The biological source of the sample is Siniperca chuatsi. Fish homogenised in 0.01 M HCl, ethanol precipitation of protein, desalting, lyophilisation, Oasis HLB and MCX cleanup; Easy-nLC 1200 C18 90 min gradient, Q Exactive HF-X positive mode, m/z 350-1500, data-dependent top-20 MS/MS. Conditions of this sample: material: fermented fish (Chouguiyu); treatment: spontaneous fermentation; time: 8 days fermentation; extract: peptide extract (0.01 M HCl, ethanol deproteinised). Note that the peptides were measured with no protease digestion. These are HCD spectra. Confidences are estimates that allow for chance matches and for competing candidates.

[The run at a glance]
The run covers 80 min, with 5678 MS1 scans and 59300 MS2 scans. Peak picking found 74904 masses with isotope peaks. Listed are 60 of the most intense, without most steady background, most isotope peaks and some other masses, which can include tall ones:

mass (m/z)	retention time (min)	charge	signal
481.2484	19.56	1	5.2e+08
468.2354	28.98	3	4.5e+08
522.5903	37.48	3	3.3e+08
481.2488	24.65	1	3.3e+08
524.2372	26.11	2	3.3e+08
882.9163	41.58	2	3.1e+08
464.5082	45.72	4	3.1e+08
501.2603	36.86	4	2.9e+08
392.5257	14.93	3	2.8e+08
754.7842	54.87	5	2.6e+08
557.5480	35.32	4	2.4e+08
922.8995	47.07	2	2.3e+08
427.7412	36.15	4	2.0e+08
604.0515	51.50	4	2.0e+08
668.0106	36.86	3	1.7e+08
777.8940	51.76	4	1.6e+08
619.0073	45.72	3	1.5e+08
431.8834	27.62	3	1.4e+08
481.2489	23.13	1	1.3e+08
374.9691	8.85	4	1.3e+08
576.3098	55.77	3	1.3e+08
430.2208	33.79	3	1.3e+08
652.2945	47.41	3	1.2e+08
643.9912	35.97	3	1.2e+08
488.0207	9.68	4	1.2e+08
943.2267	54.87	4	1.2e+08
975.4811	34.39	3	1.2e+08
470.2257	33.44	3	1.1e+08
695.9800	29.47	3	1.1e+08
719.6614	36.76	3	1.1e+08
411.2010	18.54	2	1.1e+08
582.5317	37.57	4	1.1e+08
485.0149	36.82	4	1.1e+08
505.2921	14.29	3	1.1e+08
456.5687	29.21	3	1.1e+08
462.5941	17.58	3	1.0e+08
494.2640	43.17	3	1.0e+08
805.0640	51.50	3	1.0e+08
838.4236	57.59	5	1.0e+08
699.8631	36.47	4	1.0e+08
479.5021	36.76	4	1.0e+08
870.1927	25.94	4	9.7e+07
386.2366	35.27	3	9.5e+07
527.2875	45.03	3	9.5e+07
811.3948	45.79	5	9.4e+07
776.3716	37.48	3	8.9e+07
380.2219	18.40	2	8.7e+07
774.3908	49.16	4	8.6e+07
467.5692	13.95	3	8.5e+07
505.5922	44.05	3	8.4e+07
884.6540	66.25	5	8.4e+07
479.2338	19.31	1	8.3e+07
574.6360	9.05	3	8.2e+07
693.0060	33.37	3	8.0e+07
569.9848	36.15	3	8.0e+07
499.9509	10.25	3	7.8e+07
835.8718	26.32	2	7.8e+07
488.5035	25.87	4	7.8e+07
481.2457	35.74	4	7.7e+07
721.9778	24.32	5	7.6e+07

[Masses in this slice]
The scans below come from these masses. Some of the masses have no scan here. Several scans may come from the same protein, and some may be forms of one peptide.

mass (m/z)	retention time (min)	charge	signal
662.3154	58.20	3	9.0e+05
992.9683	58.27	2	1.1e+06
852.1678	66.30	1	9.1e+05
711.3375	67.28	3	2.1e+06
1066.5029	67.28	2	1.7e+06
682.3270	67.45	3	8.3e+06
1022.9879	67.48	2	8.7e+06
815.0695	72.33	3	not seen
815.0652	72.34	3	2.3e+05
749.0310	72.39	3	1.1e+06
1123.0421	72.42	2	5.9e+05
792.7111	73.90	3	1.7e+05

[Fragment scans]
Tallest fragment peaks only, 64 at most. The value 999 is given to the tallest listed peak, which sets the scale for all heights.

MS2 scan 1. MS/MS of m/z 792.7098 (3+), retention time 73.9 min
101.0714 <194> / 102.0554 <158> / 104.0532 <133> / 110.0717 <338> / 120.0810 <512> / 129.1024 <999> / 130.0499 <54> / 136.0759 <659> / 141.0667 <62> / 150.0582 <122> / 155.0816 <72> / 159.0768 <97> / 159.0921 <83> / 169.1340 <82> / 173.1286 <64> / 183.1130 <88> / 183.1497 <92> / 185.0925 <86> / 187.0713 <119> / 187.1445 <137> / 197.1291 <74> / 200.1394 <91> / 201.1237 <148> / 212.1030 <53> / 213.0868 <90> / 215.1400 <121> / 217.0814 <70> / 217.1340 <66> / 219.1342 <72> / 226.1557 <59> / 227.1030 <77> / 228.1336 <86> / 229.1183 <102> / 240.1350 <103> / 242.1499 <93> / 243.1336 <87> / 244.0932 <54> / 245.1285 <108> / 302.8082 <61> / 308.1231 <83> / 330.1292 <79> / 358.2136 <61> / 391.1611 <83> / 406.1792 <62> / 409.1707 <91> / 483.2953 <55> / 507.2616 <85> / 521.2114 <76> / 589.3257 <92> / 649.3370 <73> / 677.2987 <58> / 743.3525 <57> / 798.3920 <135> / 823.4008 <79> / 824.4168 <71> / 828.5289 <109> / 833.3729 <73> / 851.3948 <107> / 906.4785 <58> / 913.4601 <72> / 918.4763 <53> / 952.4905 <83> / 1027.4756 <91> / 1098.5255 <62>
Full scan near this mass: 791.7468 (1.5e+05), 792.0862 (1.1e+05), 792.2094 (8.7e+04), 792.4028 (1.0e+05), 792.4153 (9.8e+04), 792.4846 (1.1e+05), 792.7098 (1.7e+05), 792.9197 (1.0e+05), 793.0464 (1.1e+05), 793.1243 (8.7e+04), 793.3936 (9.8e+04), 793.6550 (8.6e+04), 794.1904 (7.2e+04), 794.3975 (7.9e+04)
Possible identities:
1. SGYTLDDVIQTGVDNPGHPFIM (prob. 0.90)
From: creatine kinase (C7ASM1, Siniperca chuatsi)
Fragment matches: 101.0714 [Imm-Q]; 104.0532 [Imm-M]; 110.0717 [Imm-H]; 120.0810 [Imm-F]; 136.0759 [Imm-Y]; 150.0582 [y1]; 308.1231 [b3]; 330.1292 [int. DDV]; 358.2136 [int. PFI]; 391.1611 [b4-H2O]; 406.1792 [int. NPGH]; 409.1707 [b4]; 507.2616 [y4]; 798.3920 [y7]; 833.3729 [b8-H2O]

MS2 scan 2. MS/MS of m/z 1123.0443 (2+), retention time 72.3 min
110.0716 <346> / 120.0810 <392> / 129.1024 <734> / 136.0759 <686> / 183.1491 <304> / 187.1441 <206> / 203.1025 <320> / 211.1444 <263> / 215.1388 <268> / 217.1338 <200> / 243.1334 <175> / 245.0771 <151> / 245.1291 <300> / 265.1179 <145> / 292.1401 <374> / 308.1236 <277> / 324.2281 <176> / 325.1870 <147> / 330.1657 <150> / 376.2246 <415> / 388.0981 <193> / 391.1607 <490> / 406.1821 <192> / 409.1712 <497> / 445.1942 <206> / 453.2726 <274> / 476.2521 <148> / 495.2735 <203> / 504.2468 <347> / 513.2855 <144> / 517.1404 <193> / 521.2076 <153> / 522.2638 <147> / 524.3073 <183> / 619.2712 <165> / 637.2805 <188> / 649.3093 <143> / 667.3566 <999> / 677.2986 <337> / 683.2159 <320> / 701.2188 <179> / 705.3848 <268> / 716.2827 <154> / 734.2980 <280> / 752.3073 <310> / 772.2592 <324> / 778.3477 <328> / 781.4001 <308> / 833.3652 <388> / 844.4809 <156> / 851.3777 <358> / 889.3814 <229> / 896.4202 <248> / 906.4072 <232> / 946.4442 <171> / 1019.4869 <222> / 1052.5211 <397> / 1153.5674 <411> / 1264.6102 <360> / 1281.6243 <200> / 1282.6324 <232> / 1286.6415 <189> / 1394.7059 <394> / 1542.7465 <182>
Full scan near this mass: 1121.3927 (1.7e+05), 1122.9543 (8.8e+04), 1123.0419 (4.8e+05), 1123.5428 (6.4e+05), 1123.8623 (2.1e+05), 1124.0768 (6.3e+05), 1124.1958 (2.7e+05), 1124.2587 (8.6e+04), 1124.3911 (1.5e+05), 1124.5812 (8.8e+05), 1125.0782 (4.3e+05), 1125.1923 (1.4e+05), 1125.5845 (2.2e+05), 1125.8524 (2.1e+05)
Against scan 1, the neutral mass is about 131.03 Da lighter. Shared peaks include that scan's b3 and b4. Shifted by that mass: that scan's y4 to 376.2246 (y3 here), y7 to 667.3566 (y6 here).
Possible identities:
1. SGYTLDDVIQTGVDNPGHPFI (prob. 0.99)
From: creatine kinase (C7ASM1, Siniperca chuatsi)
Fragment matches: 110.0716 [Imm-H]; 120.0810 [Imm-F]; 136.0759 [Imm-Y]; 187.1441 [int. TL-CO]; 215.1388 [int. TL]; 217.1338 [int. PF-CO]; 245.1291 [int. PF]; 265.1179 [int. YT]; 292.1401 [int. PGH]; 308.1236 [b3]; 330.1657 [int. TLD]; 376.2246 [y3]; 391.1607 [b4-H2O]; 406.1821 [int. NPGH]; 409.1712 [b4]; 445.1942 [int. TLDD]; 495.2735 [y4-H2O]; 504.2468 [b5-H2O]; 513.2855 [y4]; 522.2638 [b5]; 619.2712 [b6-H2O]; 637.2805 [b6]; 667.3566 [y6]; 734.2980 [b7-H2O]; 752.3073 [b7]; 781.4001 [y7]; 833.3652 [b8-H2O]; 851.3777 [b8]; 896.4202 [y8]; 946.4442 [b9-H2O]; 1052.5211 [y10]; 1153.5674 [y11]; 1264.6102 [y12-NH3]; 1281.6243 [y12]; 1282.6324 [y12 isotope]; 1394.7059 [y13]

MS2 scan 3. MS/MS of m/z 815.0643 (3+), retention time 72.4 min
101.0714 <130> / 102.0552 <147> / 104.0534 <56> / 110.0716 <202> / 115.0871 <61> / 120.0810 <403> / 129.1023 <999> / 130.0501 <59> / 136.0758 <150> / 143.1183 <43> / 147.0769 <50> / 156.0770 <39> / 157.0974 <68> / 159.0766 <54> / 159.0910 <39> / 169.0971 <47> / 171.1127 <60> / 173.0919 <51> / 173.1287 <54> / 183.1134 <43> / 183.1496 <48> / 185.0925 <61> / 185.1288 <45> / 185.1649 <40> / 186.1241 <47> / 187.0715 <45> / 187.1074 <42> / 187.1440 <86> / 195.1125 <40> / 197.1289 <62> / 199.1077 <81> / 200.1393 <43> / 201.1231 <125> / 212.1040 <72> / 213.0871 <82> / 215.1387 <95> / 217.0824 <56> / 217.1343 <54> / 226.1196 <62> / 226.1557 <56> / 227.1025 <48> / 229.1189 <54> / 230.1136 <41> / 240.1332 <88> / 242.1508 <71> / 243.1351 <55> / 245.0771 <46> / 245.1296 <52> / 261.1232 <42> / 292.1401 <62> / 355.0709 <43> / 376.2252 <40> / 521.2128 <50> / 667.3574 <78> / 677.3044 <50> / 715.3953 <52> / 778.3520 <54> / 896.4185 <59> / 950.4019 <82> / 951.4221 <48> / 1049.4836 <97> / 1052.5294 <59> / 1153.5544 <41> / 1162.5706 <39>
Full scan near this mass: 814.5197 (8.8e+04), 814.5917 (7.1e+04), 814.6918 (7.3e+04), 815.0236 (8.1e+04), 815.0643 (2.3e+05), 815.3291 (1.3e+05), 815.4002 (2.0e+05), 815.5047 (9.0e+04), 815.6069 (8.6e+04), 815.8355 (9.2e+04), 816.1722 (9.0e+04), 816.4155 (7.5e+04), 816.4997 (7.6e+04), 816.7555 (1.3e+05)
Relative to scan 2, this peptide measures about 198.10 Da heavier. Recurring here: that scan's y3, y6, y8, y10 and y11. Moved by the same mass: scan 2's b7 to 950.4019 (b9 here), b8 to 1049.4836 (b10 here).
Possible identities:
1. TPSGYTLDDVIQTGVDNPGHPFI (prob. 0.90)
From: creatine kinase (C7ASM1, Siniperca chuatsi)
Fragment matches: 101.0714 [Imm-Q]; 110.0716 [Imm-H]; 120.0810 [Imm-F]; 136.0758 [Imm-Y]; 171.1127 [a2]; 199.1077 [b2]; 292.1401 [int. PGH]; 376.2252 [y3]; 667.3574 [y6]; 896.4185 [y8]; 950.4019 [b9]; 1049.4836 [b10]; 1052.5294 [y10]; 1153.5544 [y11]; 1162.5706 [b11]

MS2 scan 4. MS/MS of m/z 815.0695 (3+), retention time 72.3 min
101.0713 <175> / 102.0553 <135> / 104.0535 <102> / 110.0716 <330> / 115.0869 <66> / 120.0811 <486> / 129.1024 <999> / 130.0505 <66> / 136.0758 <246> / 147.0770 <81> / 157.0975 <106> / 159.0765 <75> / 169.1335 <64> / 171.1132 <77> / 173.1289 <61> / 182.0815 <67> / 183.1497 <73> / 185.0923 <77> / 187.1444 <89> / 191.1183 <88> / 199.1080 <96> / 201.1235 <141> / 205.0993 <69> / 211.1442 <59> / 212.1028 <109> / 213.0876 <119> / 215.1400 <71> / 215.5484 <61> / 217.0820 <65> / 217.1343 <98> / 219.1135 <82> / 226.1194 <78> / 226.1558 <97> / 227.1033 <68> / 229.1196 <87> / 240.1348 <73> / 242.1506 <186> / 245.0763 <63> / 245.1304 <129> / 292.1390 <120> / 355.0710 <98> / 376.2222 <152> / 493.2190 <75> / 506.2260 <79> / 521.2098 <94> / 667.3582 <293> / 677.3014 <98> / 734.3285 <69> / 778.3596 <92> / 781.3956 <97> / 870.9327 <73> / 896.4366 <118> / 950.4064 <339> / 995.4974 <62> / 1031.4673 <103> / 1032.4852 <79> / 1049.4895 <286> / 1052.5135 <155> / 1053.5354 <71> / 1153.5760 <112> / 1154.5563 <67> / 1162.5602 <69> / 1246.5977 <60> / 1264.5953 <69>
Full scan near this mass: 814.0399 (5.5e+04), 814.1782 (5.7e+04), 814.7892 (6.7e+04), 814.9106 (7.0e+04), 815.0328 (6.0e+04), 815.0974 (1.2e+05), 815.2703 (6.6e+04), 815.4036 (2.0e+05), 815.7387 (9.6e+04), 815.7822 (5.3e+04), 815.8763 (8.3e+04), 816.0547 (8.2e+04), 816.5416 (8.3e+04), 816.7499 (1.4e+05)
The same precursor as scan 3 and at about the same time. Shared peaks include that scan's b9, b10, b11, y3, y6, y8, y10 and y11.
Possible identities:
1. TPSGYTLDDVIQTGVDNPGHPFI (prob. 0.99)
From: creatine kinase (C7ASM1, Siniperca chuatsi)
Fragment matches: 101.0713 [Imm-Q]; 110.0716 [Imm-H]; 120.0811 [Imm-F]; 136.0758 [Imm-Y]; 171.1132 [a2]; 199.1080 [b2]; 292.1390 [int. PGH]; 376.2222 [y3]; 506.2260 [b5]; 667.3582 [y6]; 781.3956 [y7]; 896.4366 [y8]; 950.4064 [b9]; 995.4974 [y9]; 1031.4673 [b10-H2O]; 1049.4895 [b10]; 1052.5135 [y10]; 1153.5760 [y11]; 1162.5602 [b11]; 1264.5953 [y12-NH3]

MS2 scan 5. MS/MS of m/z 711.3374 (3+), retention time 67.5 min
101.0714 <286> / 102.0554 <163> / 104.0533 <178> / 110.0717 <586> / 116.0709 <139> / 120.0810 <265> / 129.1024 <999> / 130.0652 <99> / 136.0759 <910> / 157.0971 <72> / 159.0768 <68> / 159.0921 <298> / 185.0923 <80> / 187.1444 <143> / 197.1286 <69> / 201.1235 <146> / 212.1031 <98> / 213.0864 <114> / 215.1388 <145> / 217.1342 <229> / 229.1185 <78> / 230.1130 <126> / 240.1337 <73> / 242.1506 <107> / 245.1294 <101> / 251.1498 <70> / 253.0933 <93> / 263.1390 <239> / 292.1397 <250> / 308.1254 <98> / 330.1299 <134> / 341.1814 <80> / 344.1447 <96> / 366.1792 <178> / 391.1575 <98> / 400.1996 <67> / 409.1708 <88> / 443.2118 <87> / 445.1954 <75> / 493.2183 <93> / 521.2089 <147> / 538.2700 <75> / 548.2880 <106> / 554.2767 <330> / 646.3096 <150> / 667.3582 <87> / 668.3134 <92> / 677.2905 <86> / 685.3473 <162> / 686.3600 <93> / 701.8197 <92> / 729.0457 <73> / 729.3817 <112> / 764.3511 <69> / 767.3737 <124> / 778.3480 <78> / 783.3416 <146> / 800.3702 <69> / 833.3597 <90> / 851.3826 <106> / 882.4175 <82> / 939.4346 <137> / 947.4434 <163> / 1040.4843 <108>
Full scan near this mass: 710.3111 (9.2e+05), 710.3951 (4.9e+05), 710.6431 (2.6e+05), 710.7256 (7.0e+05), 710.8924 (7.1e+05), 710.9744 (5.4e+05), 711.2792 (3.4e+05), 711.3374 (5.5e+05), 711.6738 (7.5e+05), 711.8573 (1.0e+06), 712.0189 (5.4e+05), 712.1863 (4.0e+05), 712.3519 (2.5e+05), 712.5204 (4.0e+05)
Relative to scan 2, the neutral mass is about 113.08 Da lighter. Recurring here: scan 2's b3, b4 and b8. Shifted by that mass: scan 2's y3 to 263.1390 (y2 here), y4 to 400.1996 (y3 here), y6 to 554.2767 (y5 here), y7 to 668.3134 (y6 here), y8 to 783.3416 (y7 here).
Possible identities:
1. SGYTLDDVIQTGVDNPGHPF (prob. 0.99)
From: creatine kinase (C7ASM1, Siniperca chuatsi)
Fragment matches: 101.0714 [Imm-Q]; 110.0717 [Imm-H]; 120.0810 [Imm-F]; 136.0759 [Imm-Y]; 245.1294 [y2-H2O]; 263.1390 [y2]; 292.1397 [int. PGH]; 308.1254 [b3]; 330.1299 [int. DDV]; 344.1447 [int. LDD]; 391.1575 [b4-H2O]; 400.1996 [y3]; 409.1708 [b4]; 445.1954 [int. TLDD]; 554.2767 [y5]; 668.3134 [y6]; 783.3416 [y7]; 833.3597 [b8-H2O]; 851.3826 [b8]; 882.4175 [y8]; 939.4346 [y9]; 1040.4843 [y10]

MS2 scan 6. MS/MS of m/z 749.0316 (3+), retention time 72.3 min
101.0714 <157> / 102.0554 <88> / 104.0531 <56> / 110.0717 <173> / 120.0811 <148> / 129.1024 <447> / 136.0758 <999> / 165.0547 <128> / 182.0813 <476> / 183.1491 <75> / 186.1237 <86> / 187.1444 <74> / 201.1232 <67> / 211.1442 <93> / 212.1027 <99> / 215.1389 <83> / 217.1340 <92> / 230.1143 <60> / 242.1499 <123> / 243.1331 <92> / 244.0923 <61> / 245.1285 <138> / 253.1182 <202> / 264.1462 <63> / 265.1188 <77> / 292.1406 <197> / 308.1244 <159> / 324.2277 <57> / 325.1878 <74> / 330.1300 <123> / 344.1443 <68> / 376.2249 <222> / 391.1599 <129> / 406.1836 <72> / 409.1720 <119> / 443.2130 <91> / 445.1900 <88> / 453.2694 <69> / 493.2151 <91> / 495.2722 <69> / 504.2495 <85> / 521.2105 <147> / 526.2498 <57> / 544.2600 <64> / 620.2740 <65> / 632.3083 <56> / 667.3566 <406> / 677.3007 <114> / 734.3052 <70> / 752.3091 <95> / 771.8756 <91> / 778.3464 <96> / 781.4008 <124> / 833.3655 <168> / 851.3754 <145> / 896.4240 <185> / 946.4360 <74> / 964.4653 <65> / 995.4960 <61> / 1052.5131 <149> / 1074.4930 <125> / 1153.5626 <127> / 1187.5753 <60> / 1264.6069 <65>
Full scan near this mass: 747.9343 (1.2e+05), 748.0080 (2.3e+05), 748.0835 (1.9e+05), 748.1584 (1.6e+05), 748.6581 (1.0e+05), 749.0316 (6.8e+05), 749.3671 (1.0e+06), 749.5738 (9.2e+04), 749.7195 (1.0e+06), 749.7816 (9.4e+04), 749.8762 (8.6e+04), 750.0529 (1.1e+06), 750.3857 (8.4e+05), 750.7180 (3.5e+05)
The same neutral mass as scan 2, in a different charge state and at about the same time. Shared peaks include that scan's b7, b8, y3, y6, y7, y8, y10 and y11.
Possible identities:
1. SGYTLDDVIQTGVDNPGHPFI (prob. 0.99)
From: creatine kinase (C7ASM1, Siniperca chuatsi)
Fragment matches: 101.0714 [Imm-Q]; 110.0717 [Imm-H]; 120.0811 [Imm-F]; 136.0758 [Imm-Y]; 187.1444 [int. TL-CO]; 212.1027 [int. NP]; 215.1389 [int. TL]; 217.1340 [int. PF-CO]; 230.1143 [int. QT]; 242.1499 [int. IQ]; 245.1285 [int. PF]; 265.1188 [int. YT]; 292.1406 [int. PGH]; 308.1244 [b3]; 330.1300 [int. DDV]; 344.1443 [int. LDD]; 376.2249 [y3]; 391.1599 [b4-H2O]; 406.1836 [int. NPGH]; 409.1720 [b4]; 443.2130 [int. LDDV]; 445.1900 [int. TLDD]; 495.2722 [y4-H2O]; 504.2495 [b5-H2O]; 632.3083 [y12-H2O++]; 667.3566 [y6]; 734.3052 [b7-H2O]; 752.3091 [b7]; 781.4008 [y7]; 833.3655 [b8-H2O]; 851.3754 [b8]; 896.4240 [y8]; 964.4653 [b9]; 995.4960 [y9]; 1052.5131 [y10]; 1153.5626 [y11]; 1264.6069 [y12-NH3]

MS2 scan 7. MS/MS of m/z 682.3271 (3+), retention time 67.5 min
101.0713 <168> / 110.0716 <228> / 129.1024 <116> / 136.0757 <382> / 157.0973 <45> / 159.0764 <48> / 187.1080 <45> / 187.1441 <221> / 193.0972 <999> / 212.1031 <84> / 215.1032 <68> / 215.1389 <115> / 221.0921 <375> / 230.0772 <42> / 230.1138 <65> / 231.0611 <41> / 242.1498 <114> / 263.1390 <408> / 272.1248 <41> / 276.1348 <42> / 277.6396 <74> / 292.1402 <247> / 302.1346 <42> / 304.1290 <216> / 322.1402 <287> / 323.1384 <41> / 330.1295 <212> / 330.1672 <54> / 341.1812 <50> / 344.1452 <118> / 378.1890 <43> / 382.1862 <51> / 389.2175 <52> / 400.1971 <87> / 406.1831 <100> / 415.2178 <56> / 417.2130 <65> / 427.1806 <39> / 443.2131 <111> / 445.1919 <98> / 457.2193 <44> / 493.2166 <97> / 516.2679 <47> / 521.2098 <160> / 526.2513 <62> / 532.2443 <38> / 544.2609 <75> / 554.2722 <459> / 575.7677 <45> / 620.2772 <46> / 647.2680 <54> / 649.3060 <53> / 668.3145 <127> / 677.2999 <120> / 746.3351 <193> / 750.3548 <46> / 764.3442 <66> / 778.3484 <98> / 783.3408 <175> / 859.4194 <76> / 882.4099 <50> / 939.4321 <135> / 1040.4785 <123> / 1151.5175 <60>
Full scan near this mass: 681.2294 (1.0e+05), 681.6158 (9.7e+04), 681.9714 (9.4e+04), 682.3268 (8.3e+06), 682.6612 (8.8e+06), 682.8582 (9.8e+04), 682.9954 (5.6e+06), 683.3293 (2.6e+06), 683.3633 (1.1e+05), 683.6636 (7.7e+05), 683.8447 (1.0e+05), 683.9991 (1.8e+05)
Against scan 5, the neutral mass is about 87.03 Da lighter. Shared peaks include that scan's y2, y3, y5, y6, y7, y8, y9 and y10. Moved by the same mass: that scan's b3 to 221.0921 (b2 here), b4 to 322.1402 (b3 here), b8 to 764.3442 (b7 here).
Possible identities:
1. GYTLDDVIQTGVDNPGHPF (prob. 0.99)
From: creatine kinase (C7ASM1, Siniperca chuatsi)
Fragment matches: 101.0713 [Imm-Q]; 110.0716 [Imm-H]; 129.1024 [int. GV-CO]; 136.0757 [Imm-Y]; 157.0973 [int. GV]; 159.0764 [int. TG]; 187.1080 [int. DV-CO]; 187.1441 [int. TL-CO]; 193.0972 [a2]; 212.1031 [int. NP]; 215.1032 [int. DV]; 215.1389 [int. TL]; 221.0921 [b2]; 230.0772 [int. DN]; 230.1138 [int. QT]; 231.0611 [int. DD]; 242.1498 [int. IQ]; 263.1390 [y2]; 272.1248 [int. GVD]; 277.6396 [y5++]; 292.1402 [int. PGH]; 304.1290 [b3-H2O]; 322.1402 [b3]; 330.1295 [int. DDV]; 330.1672 [int. TLD]; 344.1452 [int. LDD]; 382.1862 [y3-H2O]; 400.1971 [y3]; 406.1831 [int. NPGH]; 417.2130 [b4-H2O]; 443.2131 [int. LDDV]; 445.1919 [int. TLDD]; 457.2193 [y4]; 532.2443 [b5-H2O]; 554.2722 [y5]; 575.7677 [y11-H2O++]; 647.2680 [b6-H2O]; 668.3145 [y6]; 746.3351 [b7-H2O]; 764.3442 [b7]; 783.3408 [y7]; 859.4194 [b8-H2O]; 882.4099 [y8]; 939.4321 [y9]; 1040.4785 [y10]; 1151.5175 [y11-NH3]

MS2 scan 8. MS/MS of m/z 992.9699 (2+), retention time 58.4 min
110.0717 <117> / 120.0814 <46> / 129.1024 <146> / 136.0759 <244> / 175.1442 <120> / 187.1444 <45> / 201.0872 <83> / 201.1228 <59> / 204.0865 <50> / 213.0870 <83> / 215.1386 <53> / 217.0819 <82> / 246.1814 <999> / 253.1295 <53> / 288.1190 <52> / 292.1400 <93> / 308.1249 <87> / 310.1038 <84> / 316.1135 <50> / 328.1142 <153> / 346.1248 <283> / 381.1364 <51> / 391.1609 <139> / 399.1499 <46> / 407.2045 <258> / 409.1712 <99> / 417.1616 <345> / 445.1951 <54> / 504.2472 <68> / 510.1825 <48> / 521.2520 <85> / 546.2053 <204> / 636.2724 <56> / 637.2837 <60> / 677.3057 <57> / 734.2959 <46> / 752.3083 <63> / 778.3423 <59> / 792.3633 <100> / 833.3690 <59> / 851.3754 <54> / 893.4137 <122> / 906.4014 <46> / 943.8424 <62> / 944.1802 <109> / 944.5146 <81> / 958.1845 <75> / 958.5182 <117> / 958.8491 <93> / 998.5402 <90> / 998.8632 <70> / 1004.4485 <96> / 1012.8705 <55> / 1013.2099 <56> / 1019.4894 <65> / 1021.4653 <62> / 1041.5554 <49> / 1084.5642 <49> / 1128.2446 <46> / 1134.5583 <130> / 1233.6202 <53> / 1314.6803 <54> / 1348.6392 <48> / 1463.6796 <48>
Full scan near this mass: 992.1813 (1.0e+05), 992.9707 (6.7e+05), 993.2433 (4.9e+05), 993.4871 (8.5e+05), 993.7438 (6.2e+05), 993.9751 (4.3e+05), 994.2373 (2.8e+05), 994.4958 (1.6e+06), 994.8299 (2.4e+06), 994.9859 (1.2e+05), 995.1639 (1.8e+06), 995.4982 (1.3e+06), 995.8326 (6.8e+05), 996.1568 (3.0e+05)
Compared with scan 5, this peptide measures about 147.07 Da lighter. Shared peaks include scan 5's b3, b4 and b8. Moved by the same mass: that scan's y3 to 253.1295 (y2 here), y5 to 407.2045 (y4 here), y6 to 521.2520 (y5 here), y7 to 636.2724 (y6 here), y9 to 792.3633 (y8 here).
Possible identities:
1. SGYTLDDVIQTGVDNPGHP (prob. 0.99)
From: creatine kinase (C7ASM1, Siniperca chuatsi)
Fragment matches: 110.0717 [Imm-H]; 136.0759 [Imm-Y]; 253.1295 [y2]; 292.1400 [y3-H2O]; 308.1249 [b3]; 391.1609 [b4-H2O]; 407.2045 [y4]; 409.1712 [b4]; 445.1951 [int. TLDD]; 504.2472 [b5-H2O]; 521.2520 [y5]; 636.2724 [y6]; 637.2837 [b6]; 734.2959 [b7-H2O]; 752.3083 [b7]; 792.3633 [y8]; 833.3690 [b8-H2O]; 851.3754 [b8]; 893.4137 [y9]; 1004.4485 [y10-NH3]; 1021.4653 [y10]; 1134.5583 [y11]; 1233.6202 [y12]; 1348.6392 [y13]; 1463.6796 [y14]

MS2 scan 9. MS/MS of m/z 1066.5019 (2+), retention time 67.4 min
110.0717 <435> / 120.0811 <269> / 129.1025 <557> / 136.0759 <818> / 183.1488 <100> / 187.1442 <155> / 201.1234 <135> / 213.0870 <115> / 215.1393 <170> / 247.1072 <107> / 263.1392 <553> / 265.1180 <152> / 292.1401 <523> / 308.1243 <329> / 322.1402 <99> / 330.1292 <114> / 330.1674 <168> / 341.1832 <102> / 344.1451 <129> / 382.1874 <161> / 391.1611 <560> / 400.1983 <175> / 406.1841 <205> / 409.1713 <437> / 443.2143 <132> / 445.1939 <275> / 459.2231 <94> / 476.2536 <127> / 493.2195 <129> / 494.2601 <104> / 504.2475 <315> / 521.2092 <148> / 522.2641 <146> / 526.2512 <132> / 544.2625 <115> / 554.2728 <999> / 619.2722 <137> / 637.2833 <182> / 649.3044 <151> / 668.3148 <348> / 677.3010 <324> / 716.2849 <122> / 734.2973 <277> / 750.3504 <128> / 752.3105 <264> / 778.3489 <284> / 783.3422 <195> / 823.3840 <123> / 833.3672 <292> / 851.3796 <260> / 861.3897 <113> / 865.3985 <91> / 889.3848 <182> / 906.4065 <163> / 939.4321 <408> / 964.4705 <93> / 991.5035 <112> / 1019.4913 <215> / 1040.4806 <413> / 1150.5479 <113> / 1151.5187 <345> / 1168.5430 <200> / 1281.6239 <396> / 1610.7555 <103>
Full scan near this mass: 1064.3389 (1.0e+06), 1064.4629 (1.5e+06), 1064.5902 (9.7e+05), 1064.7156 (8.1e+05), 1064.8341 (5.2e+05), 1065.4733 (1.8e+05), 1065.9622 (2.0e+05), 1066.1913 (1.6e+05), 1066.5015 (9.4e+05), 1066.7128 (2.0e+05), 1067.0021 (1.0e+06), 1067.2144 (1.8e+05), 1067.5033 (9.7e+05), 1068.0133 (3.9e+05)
Same neutral mass as scan 5, in a different charge state and at about the same time. Shared peaks include scan 5's b8, y2, y3, y5, y6, y7, y9 and y10.
Possible identities:
1. SGYTLDDVIQTGVDNPGHPF (prob. 0.99)
From: creatine kinase (C7ASM1, Siniperca chuatsi)
Fragment matches: 110.0717 [Imm-H]; 120.0811 [Imm-F]; 136.0759 [Imm-Y]; 187.1442 [int. TL-CO]; 215.1393 [int. TL]; 247.1072 [int. YT-H2O]; 263.1392 [y2]; 265.1180 [int. YT]; 292.1401 [int. PGH]; 308.1243 [b3]; 322.1402 [int. GYT]; 330.1292 [int. DDV]; 330.1674 [int. TLD]; 344.1451 [int. LDD]; 382.1874 [y3-H2O]; 391.1611 [b4-H2O]; 400.1983 [y3]; 406.1841 [int. NPGH]; 409.1713 [b4]; 443.2143 [int. LDDV]; 445.1939 [int. TLDD]; 504.2475 [b5-H2O]; 554.2728 [y5]; 619.2722 [b6-H2O]; 637.2833 [b6]; 668.3148 [y6]; 734.2973 [b7-H2O]; 752.3105 [b7]; 783.3422 [y7]; 823.3840 [a8]; 833.3672 [b8-H2O]; 851.3796 [b8]; 939.4321 [y9]; 964.4705 [b9]; 1040.4806 [y10]; 1151.5187 [y11-NH3]; 1168.5430 [y11]; 1281.6239 [y12]; 1610.7555 [y15]

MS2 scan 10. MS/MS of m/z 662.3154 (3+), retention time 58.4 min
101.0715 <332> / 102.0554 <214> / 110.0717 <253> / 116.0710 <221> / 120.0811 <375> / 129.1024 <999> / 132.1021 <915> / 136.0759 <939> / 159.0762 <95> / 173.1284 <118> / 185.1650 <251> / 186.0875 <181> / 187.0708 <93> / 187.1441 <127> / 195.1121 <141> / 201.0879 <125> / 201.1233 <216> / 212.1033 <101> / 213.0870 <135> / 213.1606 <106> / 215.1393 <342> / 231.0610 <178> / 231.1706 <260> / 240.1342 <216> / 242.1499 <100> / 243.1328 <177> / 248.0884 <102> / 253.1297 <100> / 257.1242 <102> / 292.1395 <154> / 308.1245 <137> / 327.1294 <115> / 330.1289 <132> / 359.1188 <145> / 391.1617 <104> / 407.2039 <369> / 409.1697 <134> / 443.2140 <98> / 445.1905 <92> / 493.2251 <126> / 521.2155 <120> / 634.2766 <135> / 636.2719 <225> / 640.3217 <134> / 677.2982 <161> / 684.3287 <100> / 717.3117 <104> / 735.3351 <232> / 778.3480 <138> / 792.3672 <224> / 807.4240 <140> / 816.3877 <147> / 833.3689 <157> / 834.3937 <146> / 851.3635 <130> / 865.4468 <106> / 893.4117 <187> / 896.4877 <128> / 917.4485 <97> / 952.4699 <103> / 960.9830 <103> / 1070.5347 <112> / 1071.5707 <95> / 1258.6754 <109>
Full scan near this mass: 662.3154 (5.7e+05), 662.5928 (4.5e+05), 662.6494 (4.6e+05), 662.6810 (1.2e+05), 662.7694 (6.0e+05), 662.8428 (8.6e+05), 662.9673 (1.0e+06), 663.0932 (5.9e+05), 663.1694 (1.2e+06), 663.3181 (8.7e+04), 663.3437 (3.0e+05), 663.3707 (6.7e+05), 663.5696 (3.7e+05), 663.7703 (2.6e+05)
Same neutral mass as scan 8, at another charge and at about the same time. Shared peaks include scan 8's b3, b4, b8, y2, y4, y6, y8 and y9.
Possible identities:
1. SGYTLDDVIQTGVDNPGHP (prob. 0.99)
From: creatine kinase (C7ASM1, Siniperca chuatsi)
Fragment matches: 101.0715 [Imm-Q]; 110.0717 [Imm-H]; 116.0710 [y1]; 136.0759 [Imm-Y]; 253.1297 [y2]; 292.1395 [y3-H2O]; 308.1245 [b3]; 327.1294 [int. DNP]; 330.1289 [int. DDV]; 391.1617 [b4-H2O]; 407.2039 [y4]; 409.1697 [b4]; 443.2140 [int. LDDV]; 445.1905 [int. TLDD]; 636.2719 [y6]; 735.3351 [y7]; 792.3672 [y8]; 833.3689 [b8-H2O]; 851.3635 [b8]; 893.4117 [y9]

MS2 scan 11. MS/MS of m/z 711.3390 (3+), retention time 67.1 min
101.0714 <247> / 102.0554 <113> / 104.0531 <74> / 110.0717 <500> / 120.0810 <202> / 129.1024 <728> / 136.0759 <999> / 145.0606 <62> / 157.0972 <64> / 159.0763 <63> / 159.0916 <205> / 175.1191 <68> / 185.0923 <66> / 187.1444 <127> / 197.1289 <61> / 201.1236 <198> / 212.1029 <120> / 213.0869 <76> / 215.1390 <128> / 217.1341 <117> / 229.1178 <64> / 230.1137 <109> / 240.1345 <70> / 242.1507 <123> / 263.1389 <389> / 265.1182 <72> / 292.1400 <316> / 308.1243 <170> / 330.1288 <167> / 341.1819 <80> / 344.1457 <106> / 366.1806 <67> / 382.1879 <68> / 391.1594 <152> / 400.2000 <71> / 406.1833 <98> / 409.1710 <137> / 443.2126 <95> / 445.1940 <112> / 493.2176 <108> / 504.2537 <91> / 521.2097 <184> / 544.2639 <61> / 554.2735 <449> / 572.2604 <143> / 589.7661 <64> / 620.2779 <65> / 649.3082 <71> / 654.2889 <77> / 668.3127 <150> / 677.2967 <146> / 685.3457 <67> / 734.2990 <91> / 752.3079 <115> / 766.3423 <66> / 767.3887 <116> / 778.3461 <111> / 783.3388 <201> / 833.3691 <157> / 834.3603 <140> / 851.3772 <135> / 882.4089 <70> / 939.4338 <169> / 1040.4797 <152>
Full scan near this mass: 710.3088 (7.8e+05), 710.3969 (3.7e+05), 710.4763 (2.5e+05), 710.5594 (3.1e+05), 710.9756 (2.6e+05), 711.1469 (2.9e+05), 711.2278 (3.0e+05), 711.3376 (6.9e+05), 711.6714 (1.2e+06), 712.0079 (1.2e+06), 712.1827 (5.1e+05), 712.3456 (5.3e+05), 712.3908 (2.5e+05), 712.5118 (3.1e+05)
The same precursor as scan 5 and at about the same time. The peaks in common include that scan's y2, y3, y5, y6, y7, y8, y9 and y10.
Possible identities:
1. SGYTLDDVIQTGVDNPGHPF (prob. 0.99)
From: creatine kinase (C7ASM1, Siniperca chuatsi)
Fragment matches: 101.0714 [Imm-Q]; 110.0717 [Imm-H]; 120.0810 [Imm-F]; 129.1024 [int. GV-CO]; 136.0759 [Imm-Y]; 145.0606 [b2]; 157.0972 [int. GV]; 159.0763 [int. TG]; 187.1444 [int. TL-CO]; 197.1289 [int. TL-H2O]; 201.1236 [int. LD-CO]; 212.1029 [int. NP]; 215.1390 [int. TL]; 229.1178 [int. LD]; 230.1137 [int. QT]; 242.1507 [int. IQ]; 263.1389 [y2]; 265.1182 [int. YT]; 292.1400 [int. PGH]; 308.1243 [b3]; 330.1288 [int. DDV]; 344.1457 [int. LDD]; 382.1879 [y3-H2O]; 391.1594 [b4-H2O]; 400.2000 [y3]; 406.1833 [int. NPGH]; 409.1710 [b4]; 443.2126 [int. LDDV]; 445.1940 [int. TLDD]; 554.2735 [y5]; 668.3127 [y6]; 734.2990 [b7-H2O]; 752.3079 [b7]; 783.3388 [y7]; 833.3691 [b8-H2O]; 851.3772 [b8]; 882.4089 [y8]; 939.4338 [y9]; 1040.4797 [y10]

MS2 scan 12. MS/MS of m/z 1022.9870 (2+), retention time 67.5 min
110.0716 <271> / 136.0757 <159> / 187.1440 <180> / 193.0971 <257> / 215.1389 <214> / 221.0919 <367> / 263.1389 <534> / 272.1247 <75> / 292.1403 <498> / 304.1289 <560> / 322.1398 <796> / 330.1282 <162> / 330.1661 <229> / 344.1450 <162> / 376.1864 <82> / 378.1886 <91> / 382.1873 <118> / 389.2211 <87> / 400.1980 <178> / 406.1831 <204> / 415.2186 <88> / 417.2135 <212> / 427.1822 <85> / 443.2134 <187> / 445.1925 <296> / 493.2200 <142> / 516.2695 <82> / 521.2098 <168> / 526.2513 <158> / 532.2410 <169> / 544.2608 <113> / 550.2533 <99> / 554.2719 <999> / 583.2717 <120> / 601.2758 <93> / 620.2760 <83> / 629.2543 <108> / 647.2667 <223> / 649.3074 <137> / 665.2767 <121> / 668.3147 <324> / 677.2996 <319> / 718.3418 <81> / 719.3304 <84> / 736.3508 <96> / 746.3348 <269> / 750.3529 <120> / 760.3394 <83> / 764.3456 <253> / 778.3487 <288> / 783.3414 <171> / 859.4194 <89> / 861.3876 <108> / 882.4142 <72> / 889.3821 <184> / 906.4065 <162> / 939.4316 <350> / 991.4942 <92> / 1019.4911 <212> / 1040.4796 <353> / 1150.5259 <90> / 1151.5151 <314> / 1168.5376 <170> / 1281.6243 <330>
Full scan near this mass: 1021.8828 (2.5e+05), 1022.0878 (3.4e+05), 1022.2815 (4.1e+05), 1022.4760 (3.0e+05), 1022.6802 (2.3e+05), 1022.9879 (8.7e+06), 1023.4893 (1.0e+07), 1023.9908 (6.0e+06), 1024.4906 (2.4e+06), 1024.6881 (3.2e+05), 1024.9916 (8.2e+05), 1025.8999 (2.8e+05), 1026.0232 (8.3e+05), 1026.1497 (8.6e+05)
Same neutral mass as scan 7, in a different charge state and at about the same time. The peaks in common include that scan's y2, y3, y5, y6, y7, y8, y9 and y10.
Possible identities:
1. GYTLDDVIQTGVDNPGHPF (prob. 0.99)
From: creatine kinase (C7ASM1, Siniperca chuatsi)
Fragment matches: 110.0716 [Imm-H]; 136.0757 [Imm-Y]; 187.1440 [int. TL-CO]; 193.0971 [a2]; 215.1389 [int. TL]; 221.0919 [b2]; 263.1389 [y2]; 272.1247 [int. GVD]; 292.1403 [int. PGH]; 304.1289 [b3-H2O]; 322.1398 [b3]; 330.1282 [int. DDV]; 330.1661 [int. TLD]; 344.1450 [int. LDD]; 382.1873 [y3-H2O]; 400.1980 [y3]; 406.1831 [int. NPGH]; 417.2135 [b4-H2O]; 443.2134 [int. LDDV]; 445.1925 [int. TLDD]; 532.2410 [b5-H2O]; 550.2533 [b5]; 554.2719 [y5]; 647.2667 [b6-H2O]; 665.2767 [b6]; 668.3147 [y6]; 736.3508 [a7]; 746.3348 [b7-H2O]; 764.3456 [b7]; 783.3414 [y7]; 859.4194 [b8-H2O]; 882.4142 [y8]; 939.4316 [y9]; 1040.4796 [y10]; 1150.5259 [y11-H2O]; 1151.5151 [y11-NH3]; 1168.5376 [y11]; 1281.6243 [y12]

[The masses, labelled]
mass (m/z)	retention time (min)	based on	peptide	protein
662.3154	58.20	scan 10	SGYTLDDVIQTGVDNPGHP	creatine kinase (C7ASM1)
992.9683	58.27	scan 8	SGYTLDDVIQTGVDNPGHP	creatine kinase (C7ASM1)
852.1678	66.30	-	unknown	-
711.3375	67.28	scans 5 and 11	SGYTLDDVIQTGVDNPGHPF	creatine kinase (C7ASM1)
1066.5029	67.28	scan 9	SGYTLDDVIQTGVDNPGHPF	creatine kinase (C7ASM1)
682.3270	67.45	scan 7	GYTLDDVIQTGVDNPGHPF	creatine kinase (C7ASM1)
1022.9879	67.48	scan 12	GYTLDDVIQTGVDNPGHPF	creatine kinase (C7ASM1)
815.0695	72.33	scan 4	TPSGYTLDDVIQTGVDNPGHPFI	creatine kinase (C7ASM1)
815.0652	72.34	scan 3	TPSGYTLDDVIQTGVDNPGHPFI	creatine kinase (C7ASM1)
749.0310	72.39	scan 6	SGYTLDDVIQTGVDNPGHPFI	creatine kinase (C7ASM1)
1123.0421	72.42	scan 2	SGYTLDDVIQTGVDNPGHPFI	creatine kinase (C7ASM1)
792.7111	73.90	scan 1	SGYTLDDVIQTGVDNPGHPFIM	creatine kinase (C7ASM1)

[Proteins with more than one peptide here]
- Scans 1, 2, 3, 4, 5, 6, 7, 8, 9, 10, 11 and 12: 6 peptides of creatine kinase (C7ASM1, Siniperca chuatsi). These scans cover residues 47-70 of its 381 residues.